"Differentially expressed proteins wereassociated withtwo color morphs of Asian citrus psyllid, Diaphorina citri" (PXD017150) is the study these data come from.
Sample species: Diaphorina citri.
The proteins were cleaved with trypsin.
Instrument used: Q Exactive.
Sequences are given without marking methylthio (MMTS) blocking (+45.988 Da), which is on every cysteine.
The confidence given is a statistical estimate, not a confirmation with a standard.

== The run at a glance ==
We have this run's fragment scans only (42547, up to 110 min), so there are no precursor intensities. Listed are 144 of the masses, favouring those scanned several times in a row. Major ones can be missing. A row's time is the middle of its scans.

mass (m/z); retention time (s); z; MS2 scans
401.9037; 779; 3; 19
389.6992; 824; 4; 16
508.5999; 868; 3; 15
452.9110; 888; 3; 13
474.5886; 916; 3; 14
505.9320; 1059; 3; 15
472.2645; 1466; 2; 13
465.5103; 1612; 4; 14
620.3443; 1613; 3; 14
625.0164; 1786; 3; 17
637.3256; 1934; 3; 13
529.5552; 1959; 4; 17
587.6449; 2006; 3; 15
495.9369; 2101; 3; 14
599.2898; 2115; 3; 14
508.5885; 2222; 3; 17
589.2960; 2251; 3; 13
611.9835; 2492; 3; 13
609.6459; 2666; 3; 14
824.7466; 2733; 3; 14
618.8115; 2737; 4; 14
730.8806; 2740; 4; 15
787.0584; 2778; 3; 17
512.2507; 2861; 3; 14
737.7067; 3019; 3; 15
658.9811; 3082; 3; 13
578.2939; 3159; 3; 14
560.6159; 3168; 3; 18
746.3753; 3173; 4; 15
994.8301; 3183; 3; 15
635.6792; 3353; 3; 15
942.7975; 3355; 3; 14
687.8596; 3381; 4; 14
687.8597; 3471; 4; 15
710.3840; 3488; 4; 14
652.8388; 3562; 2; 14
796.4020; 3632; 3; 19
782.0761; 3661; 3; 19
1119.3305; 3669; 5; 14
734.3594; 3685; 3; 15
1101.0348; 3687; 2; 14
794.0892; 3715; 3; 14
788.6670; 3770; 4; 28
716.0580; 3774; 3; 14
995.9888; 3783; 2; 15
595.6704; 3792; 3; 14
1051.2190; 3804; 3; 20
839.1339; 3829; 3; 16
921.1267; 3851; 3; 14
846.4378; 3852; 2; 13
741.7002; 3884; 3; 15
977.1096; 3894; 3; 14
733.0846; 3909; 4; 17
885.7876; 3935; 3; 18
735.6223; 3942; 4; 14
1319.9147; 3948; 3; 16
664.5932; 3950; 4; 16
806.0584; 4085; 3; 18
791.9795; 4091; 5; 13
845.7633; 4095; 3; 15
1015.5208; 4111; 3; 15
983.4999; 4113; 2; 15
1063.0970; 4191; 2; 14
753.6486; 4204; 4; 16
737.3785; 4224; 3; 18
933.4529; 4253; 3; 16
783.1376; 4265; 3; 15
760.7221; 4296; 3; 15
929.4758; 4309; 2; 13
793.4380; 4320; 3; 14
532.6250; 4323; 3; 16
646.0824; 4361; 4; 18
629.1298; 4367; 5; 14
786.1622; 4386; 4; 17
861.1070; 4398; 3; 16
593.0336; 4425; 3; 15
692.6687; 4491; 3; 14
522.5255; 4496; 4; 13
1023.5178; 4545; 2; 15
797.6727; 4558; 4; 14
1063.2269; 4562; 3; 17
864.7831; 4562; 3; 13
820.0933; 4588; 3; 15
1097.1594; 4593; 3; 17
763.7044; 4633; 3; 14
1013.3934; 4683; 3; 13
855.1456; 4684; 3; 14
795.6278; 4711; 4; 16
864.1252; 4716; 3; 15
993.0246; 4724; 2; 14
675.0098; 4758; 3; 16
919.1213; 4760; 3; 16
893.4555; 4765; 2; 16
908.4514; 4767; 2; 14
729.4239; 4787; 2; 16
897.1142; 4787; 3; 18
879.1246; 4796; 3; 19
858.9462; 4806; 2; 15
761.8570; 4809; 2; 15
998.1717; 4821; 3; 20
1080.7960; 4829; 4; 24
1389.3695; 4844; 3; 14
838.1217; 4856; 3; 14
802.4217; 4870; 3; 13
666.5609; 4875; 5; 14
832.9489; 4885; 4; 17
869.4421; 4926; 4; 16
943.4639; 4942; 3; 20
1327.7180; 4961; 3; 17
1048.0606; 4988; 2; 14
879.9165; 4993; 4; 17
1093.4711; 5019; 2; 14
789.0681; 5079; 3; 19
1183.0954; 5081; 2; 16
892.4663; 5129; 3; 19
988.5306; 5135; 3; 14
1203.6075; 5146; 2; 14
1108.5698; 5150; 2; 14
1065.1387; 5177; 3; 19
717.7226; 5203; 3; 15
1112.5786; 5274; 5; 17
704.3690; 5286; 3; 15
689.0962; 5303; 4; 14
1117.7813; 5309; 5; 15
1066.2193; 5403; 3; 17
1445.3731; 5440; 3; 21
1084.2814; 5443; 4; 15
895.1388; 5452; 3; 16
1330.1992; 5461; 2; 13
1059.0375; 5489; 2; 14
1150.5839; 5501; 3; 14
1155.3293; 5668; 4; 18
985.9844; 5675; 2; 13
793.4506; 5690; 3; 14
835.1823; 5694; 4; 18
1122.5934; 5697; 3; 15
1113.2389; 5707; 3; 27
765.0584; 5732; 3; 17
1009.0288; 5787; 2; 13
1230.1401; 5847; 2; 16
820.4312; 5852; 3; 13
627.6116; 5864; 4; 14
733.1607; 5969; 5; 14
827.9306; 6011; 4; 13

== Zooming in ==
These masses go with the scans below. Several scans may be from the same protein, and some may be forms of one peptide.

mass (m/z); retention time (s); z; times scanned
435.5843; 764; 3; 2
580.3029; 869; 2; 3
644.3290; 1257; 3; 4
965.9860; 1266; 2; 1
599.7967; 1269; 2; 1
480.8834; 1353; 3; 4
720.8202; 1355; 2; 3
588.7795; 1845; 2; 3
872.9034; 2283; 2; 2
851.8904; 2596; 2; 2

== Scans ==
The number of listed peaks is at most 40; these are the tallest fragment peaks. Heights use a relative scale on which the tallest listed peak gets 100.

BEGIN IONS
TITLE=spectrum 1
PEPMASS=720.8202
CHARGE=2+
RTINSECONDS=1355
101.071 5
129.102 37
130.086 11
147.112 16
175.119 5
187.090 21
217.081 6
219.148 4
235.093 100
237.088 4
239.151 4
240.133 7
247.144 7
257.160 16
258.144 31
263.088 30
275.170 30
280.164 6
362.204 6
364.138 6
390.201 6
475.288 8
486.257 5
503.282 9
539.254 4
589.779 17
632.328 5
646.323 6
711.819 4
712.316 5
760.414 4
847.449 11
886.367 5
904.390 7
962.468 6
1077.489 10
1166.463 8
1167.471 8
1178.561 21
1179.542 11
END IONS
Candidate: CLTDDSKELDQK (secure, 99%)
Source protein: Uncharacterized protein LOC103505149 isoform X1 (LOC103505149, A0A3Q0IJK0)
Ions assigned: y1 at 147.11 | y2 at 275.17 | y3 at 390.20 | y4 at 503.28 | y5 at 632.33 | y6 at 760.41 | y7 at 847.45 | y8 at 962.47 | y9 at 1077.49 | y9^2 at 539.25 | y10 at 1178.56 | y10^2 at 589.78 | y11^2 at 646.32 | b2 at 263.09 | b3 at 364.14 | b10 at 1166.46 | y1-18 at 129.10 | y1-17 at 130.09 | y2-18 at 257.16 | y2-17 at 258.14 | y4-17 at 486.26 | a2 at 235.09 | prec-18^2 at 711.82 | prec-17^2 at 712.32 | int TD at 217.08 | imm. Q at 101.07 | b10 iso1 at 1167.47

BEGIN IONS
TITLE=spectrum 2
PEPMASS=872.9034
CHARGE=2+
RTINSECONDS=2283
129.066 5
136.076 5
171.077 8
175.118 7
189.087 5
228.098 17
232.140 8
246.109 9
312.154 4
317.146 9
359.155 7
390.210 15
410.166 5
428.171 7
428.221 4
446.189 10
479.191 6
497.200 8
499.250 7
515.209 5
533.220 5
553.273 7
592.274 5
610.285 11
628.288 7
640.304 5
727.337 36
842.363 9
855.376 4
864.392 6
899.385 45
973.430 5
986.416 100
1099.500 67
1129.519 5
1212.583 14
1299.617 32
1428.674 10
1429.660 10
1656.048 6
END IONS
Candidate: STGAESLLSGDSSYGTGR (secure, 99%)
Source protein: Protein lingerer (LOC103517494, A0A3Q0JAC5)
Ions assigned: y1 at 175.12 | y2 at 232.14 | y4 at 390.21 | y5 at 553.27 | y6 at 640.30 | y7 at 727.34 | y8 at 842.36 | y9 at 899.39 | y10 at 986.42 | y11 at 1099.50 | y12 at 1212.58 | y13 at 1299.62 | b2 at 189.09 | b3 at 246.11 | b4 at 317.15 | b5 at 446.19 | b6 at 533.22 | b2-18 at 171.08 | b3-18 at 228.10 | b6-18 at 515.21 | b7-18 at 628.29 | prec-17^2 at 864.39 | int GA at 129.07 | int TGAE at 359.16 | imm. Y at 136.08

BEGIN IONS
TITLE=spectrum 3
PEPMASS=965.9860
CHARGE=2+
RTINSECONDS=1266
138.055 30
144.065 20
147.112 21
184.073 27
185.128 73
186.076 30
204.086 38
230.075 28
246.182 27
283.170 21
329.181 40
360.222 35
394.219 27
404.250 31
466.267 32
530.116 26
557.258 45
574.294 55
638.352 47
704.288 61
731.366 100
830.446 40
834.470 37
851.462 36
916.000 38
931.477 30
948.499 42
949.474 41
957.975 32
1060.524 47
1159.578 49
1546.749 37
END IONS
Candidate: LAAEGDSKVETVGGAGENVK (secure, 99%)
Source protein: Uncharacterized protein LOC103505149 isoform X1 (LOC103505149, A0A3Q0IJK0)
Ions assigned: y1 at 147.11 | y2 at 246.18 | y3 at 360.22 | y8 at 731.37 | y9 at 830.45 | y10 at 931.48 | y11 at 1060.52 | y12 at 1159.58 | y16 at 1546.75 | b2 at 185.13 | b6 at 557.26

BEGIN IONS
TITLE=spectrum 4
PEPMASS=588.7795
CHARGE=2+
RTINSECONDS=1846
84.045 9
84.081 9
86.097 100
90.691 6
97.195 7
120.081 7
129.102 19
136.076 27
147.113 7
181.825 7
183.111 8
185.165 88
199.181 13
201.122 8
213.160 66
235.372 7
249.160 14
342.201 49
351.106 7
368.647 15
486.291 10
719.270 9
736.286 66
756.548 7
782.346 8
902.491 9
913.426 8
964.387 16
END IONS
Candidate: VIEVPSGGGGCR (probable, 90%)
Source protein: Ctenidin-1-like isoform X1 (LOC103510440, A0A1S3D381)
Ions assigned: y8 at 736.29 | y8^2 at 368.65 | b2 at 213.16 | b3 at 342.20 | a2 at 185.17 | imm. E-18 at 84.05 | imm. L/I at 86.10

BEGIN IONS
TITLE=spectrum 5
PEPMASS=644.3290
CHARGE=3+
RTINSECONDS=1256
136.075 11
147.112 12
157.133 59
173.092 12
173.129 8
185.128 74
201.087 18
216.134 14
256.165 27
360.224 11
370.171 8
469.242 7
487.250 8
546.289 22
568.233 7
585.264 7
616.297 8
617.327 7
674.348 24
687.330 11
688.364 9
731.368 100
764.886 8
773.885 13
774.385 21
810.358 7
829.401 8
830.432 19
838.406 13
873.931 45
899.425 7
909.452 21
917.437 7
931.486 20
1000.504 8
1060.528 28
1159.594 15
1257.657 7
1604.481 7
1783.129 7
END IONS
Same neutral mass as scan 3, in a different charge state and at about the same time. The peaks in common include scan 3's b2, y1, y3, y8, y9, y10, y11 and y12.
Candidate: LAAEGDSKVETVGGAGENVK (secure, 99%)
Source protein: Uncharacterized protein LOC103505149 isoform X1 (LOC103505149, A0A3Q0IJK0)
Ions assigned: y1 at 147.11 | y3 at 360.22 | y5 at 546.29 | y6 at 617.33 | y7 at 674.35 | y8 at 731.37 | y9 at 830.43 | y10 at 931.49 | y11 at 1060.53 | y12 at 1159.59 | y16^2 at 773.89 | y17^2 at 838.41 | y18^2 at 873.93 | y19^2 at 909.45 | b2 at 185.13 | b3 at 256.17 | b10 at 1000.50 | y16-18^2 at 764.89 | y17-18^2 at 829.40 | a2 at 157.13 | int AE-28 at 173.09 | int AE at 201.09 | int SK at 216.13 | y16^2 iso1 at 774.39

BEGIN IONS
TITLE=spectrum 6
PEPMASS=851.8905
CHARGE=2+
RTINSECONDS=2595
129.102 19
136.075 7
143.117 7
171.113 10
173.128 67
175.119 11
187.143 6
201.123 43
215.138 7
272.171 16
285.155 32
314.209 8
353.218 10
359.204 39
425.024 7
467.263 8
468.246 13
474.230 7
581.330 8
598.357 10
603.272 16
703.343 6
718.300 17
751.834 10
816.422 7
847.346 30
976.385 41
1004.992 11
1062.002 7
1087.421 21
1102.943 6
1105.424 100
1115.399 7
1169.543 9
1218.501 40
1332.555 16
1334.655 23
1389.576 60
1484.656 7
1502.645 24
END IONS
Candidate: SIIGNIEEEDEDSPR (secure, 99%)
Source protein: Nucleolin (LOC103514540, A0A3Q0J3Y4)
Ions assigned: y1 at 175.12 | y2 at 272.17 | y3 at 359.20 | y4 at 474.23 | y5 at 603.27 | y6 at 718.30 | y7 at 847.35 | y8 at 976.39 | y9 at 1105.42 | y10 at 1218.50 | y11 at 1332.56 | y12 at 1389.58 | y13^2 at 751.83 | b2 at 201.12 | b3 at 314.21 | b6 at 598.36 | y9-18 at 1087.42 | y13-18 at 1484.66 | b4-18 at 353.22 | b5-18 at 467.26 | b5-17 at 468.25 | b6-17 at 581.33 | a2 at 173.13 | int IG-28 at 143.12 | int IG at 171.11 | int IGN at 285.16

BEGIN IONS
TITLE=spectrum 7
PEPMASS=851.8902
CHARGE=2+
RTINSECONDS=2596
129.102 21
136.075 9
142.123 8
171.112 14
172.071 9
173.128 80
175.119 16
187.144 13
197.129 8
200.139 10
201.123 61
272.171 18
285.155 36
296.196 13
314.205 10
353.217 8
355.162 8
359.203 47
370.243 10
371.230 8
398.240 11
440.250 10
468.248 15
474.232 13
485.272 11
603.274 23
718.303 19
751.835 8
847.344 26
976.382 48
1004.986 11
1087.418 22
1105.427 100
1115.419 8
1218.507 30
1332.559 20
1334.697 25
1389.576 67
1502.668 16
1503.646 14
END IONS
The same precursor as scan 6 and at about the same time. Recurring here: scan 6's y6, y7, y8, y9, y10, y11, y12 and y13^2.
Candidate: SIIGNIEEEDEDSPR (secure, 99%)
Source protein: Nucleolin (LOC103514540, A0A3Q0J3Y4)
Ions assigned: y1 at 175.12 | y2 at 272.17 | y3 at 359.20 | y4 at 474.23 | y5 at 603.27 | y6 at 718.30 | y7 at 847.34 | y8 at 976.38 | y9 at 1105.43 | y10 at 1218.51 | y11 at 1332.56 | y12 at 1389.58 | y13 at 1502.67 | y13^2 at 751.84 | b2 at 201.12 | b3 at 314.21 | b4 at 371.23 | b5 at 485.27 | y9-18 at 1087.42 | b3-18 at 296.20 | b4-18 at 353.22 | b5-17 at 468.25 | a2 at 173.13 | int IG at 171.11 | int GN at 172.07 | int IGN at 285.16 | int IIGN at 398.24

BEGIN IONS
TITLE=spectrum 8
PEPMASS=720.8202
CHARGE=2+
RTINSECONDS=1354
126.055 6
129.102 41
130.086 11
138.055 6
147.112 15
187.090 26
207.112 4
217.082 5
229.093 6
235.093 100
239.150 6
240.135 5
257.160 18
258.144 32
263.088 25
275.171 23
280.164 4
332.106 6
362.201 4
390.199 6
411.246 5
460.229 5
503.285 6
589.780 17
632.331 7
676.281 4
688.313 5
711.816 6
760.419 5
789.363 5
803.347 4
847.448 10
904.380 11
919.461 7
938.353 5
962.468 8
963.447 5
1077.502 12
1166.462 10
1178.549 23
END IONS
Same precursor as scan 1 and at about the same time. Recurring here: scan 1's y4, y5, y6, y7, y8, y9, y10 and y10^2.
Candidate: CLTDDSKELDQK (secure, 99%)
Source protein: Uncharacterized protein LOC103505149 isoform X1 (LOC103505149, A0A3Q0IJK0)
Ions assigned: y1 at 147.11 | y2 at 275.17 | y3 at 390.20 | y4 at 503.29 | y5 at 632.33 | y6 at 760.42 | y7 at 847.45 | y8 at 962.47 | y9 at 1077.50 | y10 at 1178.55 | y10^2 at 589.78 | b2 at 263.09 | b8 at 938.35 | b10 at 1166.46 | y1-18 at 129.10 | y1-17 at 130.09 | y2-18 at 257.16 | y2-17 at 258.14 | a2 at 235.09 | prec-18^2 at 711.82 | int TD at 217.08 | int TDD at 332.11

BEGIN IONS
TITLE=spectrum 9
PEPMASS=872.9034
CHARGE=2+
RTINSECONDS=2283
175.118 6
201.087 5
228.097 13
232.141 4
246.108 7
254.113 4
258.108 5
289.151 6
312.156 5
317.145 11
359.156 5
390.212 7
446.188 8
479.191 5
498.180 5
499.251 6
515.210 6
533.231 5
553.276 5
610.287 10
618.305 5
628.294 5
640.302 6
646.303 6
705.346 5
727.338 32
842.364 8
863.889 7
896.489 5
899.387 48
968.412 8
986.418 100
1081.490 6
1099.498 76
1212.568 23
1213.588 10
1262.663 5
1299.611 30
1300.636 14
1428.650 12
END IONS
Same precursor as scan 2 and at about the same time. Shared peaks include scan 2's y6, y7, y8, y9, y10, y11, y12 and y13.
Candidate: STGAESLLSGDSSYGTGR (secure, 99%)
Source protein: Protein lingerer (LOC103517494, A0A3Q0JAC5)
Ions assigned: y1 at 175.12 | y2 at 232.14 | y4 at 390.21 | y5 at 553.28 | y6 at 640.30 | y7 at 727.34 | y8 at 842.36 | y9 at 899.39 | y10 at 986.42 | y11 at 1099.50 | y12 at 1212.57 | y13 at 1299.61 | y14 at 1428.65 | b3 at 246.11 | b4 at 317.15 | b5 at 446.19 | b7 at 646.30 | y10-18 at 968.41 | y11-18 at 1081.49 | b3-18 at 228.10 | b6-18 at 515.21 | b7-18 at 628.29 | a4 at 289.15 | a7 at 618.31 | prec-18^2 at 863.89 | int AE at 201.09 | int GAE at 258.11 | int TGAE at 359.16

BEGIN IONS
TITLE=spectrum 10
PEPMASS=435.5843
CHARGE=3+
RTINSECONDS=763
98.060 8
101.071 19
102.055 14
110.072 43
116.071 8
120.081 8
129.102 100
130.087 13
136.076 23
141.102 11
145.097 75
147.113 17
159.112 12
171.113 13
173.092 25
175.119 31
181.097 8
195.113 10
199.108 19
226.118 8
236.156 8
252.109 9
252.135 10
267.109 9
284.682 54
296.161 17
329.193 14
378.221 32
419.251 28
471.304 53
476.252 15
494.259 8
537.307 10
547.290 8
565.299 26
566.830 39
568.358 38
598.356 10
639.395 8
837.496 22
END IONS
Candidate: TAPPTPTAPPAKR (secure, 99%)
Source protein: Nucleolin (LOC103514540, A0A3Q0J3Y4)
Ions assigned: y1 at 175.12 | y4 at 471.30 | y4^2 at 236.16 | y5 at 568.36 | y5^2 at 284.68 | y6 at 639.40 | y8 at 837.50 | y8^2 at 419.25 | y11^2 at 566.83 | y11^3 at 378.22 | b2 at 173.09 | b6 at 565.30 | b3-18 at 252.14 | b6-18 at 547.29 | a2 at 145.10 | a6 at 537.31 | int PT-28 at 171.11 | int PT-18 at 181.10 | int PP at 195.11 | int PT at 199.11 | int PPT at 296.16 | int PPTPT at 494.26

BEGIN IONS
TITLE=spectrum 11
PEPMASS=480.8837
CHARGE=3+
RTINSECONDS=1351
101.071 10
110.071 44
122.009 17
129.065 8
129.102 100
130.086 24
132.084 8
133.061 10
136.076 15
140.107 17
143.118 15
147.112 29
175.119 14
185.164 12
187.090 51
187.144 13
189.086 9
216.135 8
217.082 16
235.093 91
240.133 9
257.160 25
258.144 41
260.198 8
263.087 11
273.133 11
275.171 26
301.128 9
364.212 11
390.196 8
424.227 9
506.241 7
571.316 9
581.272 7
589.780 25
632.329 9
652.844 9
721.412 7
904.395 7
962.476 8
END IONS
The same neutral mass as scan 1, at another charge and at about the same time. Shared peaks include scan 1's b2, y1, y2, y3, y5, y8 and y10^2.
Candidate: CLTDDSKELDQK (secure, 99%)
Source protein: Uncharacterized protein LOC103505149 isoform X1 (LOC103505149, A0A3Q0IJK0)
Ions assigned: y1 at 147.11 | y2 at 275.17 | y3 at 390.20 | y5 at 632.33 | y7^2 at 424.23 | y8 at 962.48 | y10^2 at 589.78 | b2 at 263.09 | y1-18 at 129.10 | y1-17 at 130.09 | y2-18 at 257.16 | y2-17 at 258.14 | y3-17^2 at 187.09 | y10-17^2 at 581.27 | a1 at 122.01 | a2 at 235.09 | int TD-28 at 189.09 | int SK at 216.14 | int TD at 217.08 | imm. Q at 101.07

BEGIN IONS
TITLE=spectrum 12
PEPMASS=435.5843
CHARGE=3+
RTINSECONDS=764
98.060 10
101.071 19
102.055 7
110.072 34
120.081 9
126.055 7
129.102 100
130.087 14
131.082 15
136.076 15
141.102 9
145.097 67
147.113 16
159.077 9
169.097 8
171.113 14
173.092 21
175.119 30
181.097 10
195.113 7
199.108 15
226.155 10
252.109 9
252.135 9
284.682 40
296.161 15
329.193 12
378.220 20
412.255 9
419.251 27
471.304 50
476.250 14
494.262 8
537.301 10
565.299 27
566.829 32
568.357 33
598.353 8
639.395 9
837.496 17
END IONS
Same precursor as scan 10 and at about the same time. Shared peaks include scan 10's y4, y5, y5^2, y6, y8, y8^2, y11^2 and y11^3.
Candidate: TAPPTPTAPPAKR (secure, 99%)
Source protein: Nucleolin (LOC103514540, A0A3Q0J3Y4)
Ions assigned: y1 at 175.12 | y4 at 471.30 | y5 at 568.36 | y5^2 at 284.68 | y6 at 639.40 | y8 at 837.50 | y8^2 at 419.25 | y11^2 at 566.83 | y11^3 at 378.22 | b2 at 173.09 | b6 at 565.30 | b3-18 at 252.14 | a2 at 145.10 | a6 at 537.30 | int AP-28 at 141.10 | int AP at 169.10 | int PT-28 at 171.11 | int PT-18 at 181.10 | int PP at 195.11 | int PT at 199.11 | int PPT at 296.16 | int PPTPT at 494.26

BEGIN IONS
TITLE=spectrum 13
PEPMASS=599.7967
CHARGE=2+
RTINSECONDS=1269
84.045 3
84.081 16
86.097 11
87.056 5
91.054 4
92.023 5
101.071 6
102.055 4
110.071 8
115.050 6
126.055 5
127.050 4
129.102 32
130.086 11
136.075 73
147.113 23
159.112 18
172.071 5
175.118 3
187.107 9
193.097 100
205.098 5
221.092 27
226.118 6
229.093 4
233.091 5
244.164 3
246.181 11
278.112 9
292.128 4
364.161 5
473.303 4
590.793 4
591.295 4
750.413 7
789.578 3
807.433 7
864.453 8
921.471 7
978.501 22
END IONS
Candidate: GYGGGGGGYQVVK (secure, 99%)
Source protein: Ctenidin-1-like isoform X1 (LOC103510440, A0A1S3D381)
Ions assigned: y1 at 147.11 | y2 at 246.18 | y4 at 473.30 | y7 at 750.41 | y8 at 807.43 | y9 at 864.45 | y10 at 921.47 | y11 at 978.50 | b2 at 221.09 | b3 at 278.11 | y1-18 at 129.10 | y1-17 at 130.09 | a2 at 193.10 | prec-18^2 at 590.79 | int GG-28 at 87.06 | int GG at 115.05 | int GGG at 172.07 | int GGGG at 229.09 | int YQ at 292.13 | imm. Q-17 at 84.05 | imm. K-17 at 84.08 | imm. Q at 101.07 | imm. Y at 136.08 | prec-18^2 iso1 at 591.30

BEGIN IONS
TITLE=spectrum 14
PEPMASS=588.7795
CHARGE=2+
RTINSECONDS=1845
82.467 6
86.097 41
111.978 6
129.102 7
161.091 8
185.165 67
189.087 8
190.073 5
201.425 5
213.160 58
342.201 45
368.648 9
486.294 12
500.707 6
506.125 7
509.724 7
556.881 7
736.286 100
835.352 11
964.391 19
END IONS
The same precursor as scan 4 and at about the same time. Recurring here: that scan's b2, b3, y8 and y8^2.
Candidate: VIEVPSGGGGCR (probable, 90%)
Source protein: Ctenidin-1-like isoform X1 (LOC103510440, A0A1S3D381)
Ions assigned: y8 at 736.29 | y8^2 at 368.65 | y9 at 835.35 | y10 at 964.39 | b2 at 213.16 | b3 at 342.20 | a2 at 185.17 | imm. L/I at 86.10

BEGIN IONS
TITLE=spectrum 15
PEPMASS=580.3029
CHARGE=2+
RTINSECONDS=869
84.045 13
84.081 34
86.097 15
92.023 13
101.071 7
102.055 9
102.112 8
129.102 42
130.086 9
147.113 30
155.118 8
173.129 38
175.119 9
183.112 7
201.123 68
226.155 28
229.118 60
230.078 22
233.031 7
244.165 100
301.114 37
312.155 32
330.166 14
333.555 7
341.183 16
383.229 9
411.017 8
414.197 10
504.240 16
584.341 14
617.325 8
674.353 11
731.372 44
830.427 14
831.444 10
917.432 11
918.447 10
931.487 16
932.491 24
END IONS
Compared with scan 3, the neutral mass is about 771.37 Da lighter. Recurring here: scan 3's y1, y8 and y10.
Candidate: VETVGGAGENVK (secure, 99%)
Source protein: Uncharacterized protein LOC103505149 isoform X1 (LOC103505149, A0A3Q0IJK0)
Ions assigned: y1 at 147.11 | y6 at 617.33 | y7 at 674.35 | y8 at 731.37 | y10 at 931.49 | b2 at 229.12 | b3 at 330.17 | y1-18 at 129.10 | y1-17 at 130.09 | b3-18 at 312.16 | a2 at 201.12 | imm. E-18 at 84.05 | imm. K-17 at 84.08 | imm. E at 102.06
Likely interfering peptide: NDALYPKDPK [z=2] - b2 at 230.08 | y2 at 244.17 | b3 at 301.11 | b4 at 414.20 | y5 at 584.34 | b8 at 917.43

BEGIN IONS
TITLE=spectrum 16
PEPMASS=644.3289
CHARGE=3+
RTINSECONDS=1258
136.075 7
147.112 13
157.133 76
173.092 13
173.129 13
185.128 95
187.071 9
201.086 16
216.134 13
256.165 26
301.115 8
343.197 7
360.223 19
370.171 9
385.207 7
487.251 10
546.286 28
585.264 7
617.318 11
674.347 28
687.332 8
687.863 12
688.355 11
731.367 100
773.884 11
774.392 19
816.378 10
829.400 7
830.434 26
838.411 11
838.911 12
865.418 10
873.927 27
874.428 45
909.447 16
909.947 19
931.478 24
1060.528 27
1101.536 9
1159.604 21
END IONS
Same precursor as scan 5 and at about the same time. Shared peaks include that scan's y9, y10, y11, y12, y16^2, y17^2, y18^2 and y19^2.
Candidate: LAAEGDSKVETVGGAGENVK (secure, 99%)
Source protein: Uncharacterized protein LOC103505149 isoform X1 (LOC103505149, A0A3Q0IJK0)
Ions assigned: y1 at 147.11 | y3 at 360.22 | y5 at 546.29 | y6 at 617.32 | y7 at 674.35 | y8 at 731.37 | y9 at 830.43 | y10 at 931.48 | y11 at 1060.53 | y12 at 1159.60 | y14^2 at 687.86 | y16^2 at 773.88 | y17^2 at 838.41 | y18^2 at 873.93 | y19^2 at 909.45 | b2 at 185.13 | b3 at 256.17 | b4 at 385.21 | b11 at 1101.54 | y3-17 at 343.20 | y17-18^2 at 829.40 | y18-17^2 at 865.42 | a2 at 157.13 | int AE-28 at 173.09 | int EG at 187.07 | int AE at 201.09 | int SK at 216.13 | int GEN at 301.12 | y16^2 iso1 at 774.39 | y17^2 iso1 at 838.91 | y18^2 iso1 at 874.43 | y19^2 iso1 at 909.95

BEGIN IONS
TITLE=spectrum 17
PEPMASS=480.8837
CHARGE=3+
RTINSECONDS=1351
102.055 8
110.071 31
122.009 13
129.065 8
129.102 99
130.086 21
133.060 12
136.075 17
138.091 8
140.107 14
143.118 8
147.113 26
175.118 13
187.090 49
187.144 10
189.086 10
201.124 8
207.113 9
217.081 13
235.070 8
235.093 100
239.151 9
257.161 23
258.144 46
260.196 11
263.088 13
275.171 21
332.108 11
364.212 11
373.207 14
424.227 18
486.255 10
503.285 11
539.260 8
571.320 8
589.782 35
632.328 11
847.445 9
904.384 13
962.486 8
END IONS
Same precursor as scan 11 and at about the same time. Recurring here: that scan's b2, y1, y2, y5, y7^2, y8 and y10^2.
Candidate: CLTDDSKELDQK (secure, 99%)
Source protein: Uncharacterized protein LOC103505149 isoform X1 (LOC103505149, A0A3Q0IJK0)
Ions assigned: y1 at 147.11 | y2 at 275.17 | y2^2 at 138.09 | y4 at 503.29 | y5 at 632.33 | y7 at 847.45 | y7^2 at 424.23 | y8 at 962.49 | y9^2 at 539.26 | y10^2 at 589.78 | b2 at 263.09 | y1-18 at 129.10 | y1-17 at 130.09 | y2-18 at 257.16 | y2-17 at 258.14 | y3-17^2 at 187.09 | y4-17 at 486.26 | a1 at 122.01 | a2 at 235.09 | int TD-28 at 189.09 | int TD at 217.08 | int TDD at 332.11 | imm. E at 102.06

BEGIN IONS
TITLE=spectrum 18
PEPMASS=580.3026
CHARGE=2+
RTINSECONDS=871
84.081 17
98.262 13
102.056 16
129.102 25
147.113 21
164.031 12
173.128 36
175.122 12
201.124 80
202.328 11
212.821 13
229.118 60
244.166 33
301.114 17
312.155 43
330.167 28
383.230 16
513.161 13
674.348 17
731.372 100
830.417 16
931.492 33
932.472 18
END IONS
Same precursor as scan 15 and at about the same time. Shared peaks include scan 15's b2, b3, y1, y7, y8 and y10.
Candidate: VETVGGAGENVK (probable, 90%)
Source protein: Uncharacterized protein LOC103505149 isoform X1 (LOC103505149, A0A3Q0IJK0)
Ions assigned: y1 at 147.11 | y7 at 674.35 | y8 at 731.37 | y10 at 931.49 | b2 at 229.12 | b3 at 330.17 | y1-18 at 129.10 | b3-18 at 312.16 | a2 at 201.12 | int GEN at 301.11 | imm. K-17 at 84.08 | imm. E at 102.06

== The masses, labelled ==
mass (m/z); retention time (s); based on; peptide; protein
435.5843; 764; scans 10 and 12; TAPPTPTAPPAKR; Nucleolin (A0A3Q0J3Y4)
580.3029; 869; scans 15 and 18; VETVGGAGENVK; Uncharacterized protein LOC103505149 isoform X1 (A0A3Q0IJK0)
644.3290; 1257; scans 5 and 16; LAAEGDSKVETVGGAGENVK; Uncharacterized protein LOC103505149 isoform X1 (A0A3Q0IJK0)
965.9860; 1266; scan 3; LAAEGDSKVETVGGAGENVK; Uncharacterized protein LOC103505149 isoform X1 (A0A3Q0IJK0)
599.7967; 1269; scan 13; GYGGGGGGYQVVK; Ctenidin-1-like isoform X1 (A0A1S3D381)
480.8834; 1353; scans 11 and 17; CLTDDSKELDQK; Uncharacterized protein LOC103505149 isoform X1 (A0A3Q0IJK0)
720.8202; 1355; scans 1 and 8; CLTDDSKELDQK; Uncharacterized protein LOC103505149 isoform X1 (A0A3Q0IJK0)
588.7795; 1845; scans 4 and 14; VIEVPSGGGGCR; Ctenidin-1-like isoform X1 (A0A1S3D381)
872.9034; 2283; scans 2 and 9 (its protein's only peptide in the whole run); STGAESLLSGDSSYGTGR; Protein lingerer (A0A3Q0JAC5) (rests on one peptide)
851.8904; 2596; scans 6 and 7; SIIGNIEEEDEDSPR; Nucleolin (A0A3Q0J3Y4)

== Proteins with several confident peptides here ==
- Scans 1, 3, 5, 8, 11, 15, 16, 17 and 18: 3 peptides of Uncharacterized protein LOC103505149 isoform X1 (LOC103505149, A0A3Q0IJK0). These scans cover residues 24-55 of its 125 residues.
- Scans 4, 13 and 14: 2 peptides of Ctenidin-1-like isoform X1 (LOC103510440, A0A1S3D381). These scans cover residues 62-86 of its 203 residues.
- Scans 6, 7, 10 and 12: 2 peptides of Nucleolin (LOC103514540, A0A3Q0J3Y4). These scans cover residues 37-51 and 63-75 of its 158 residues.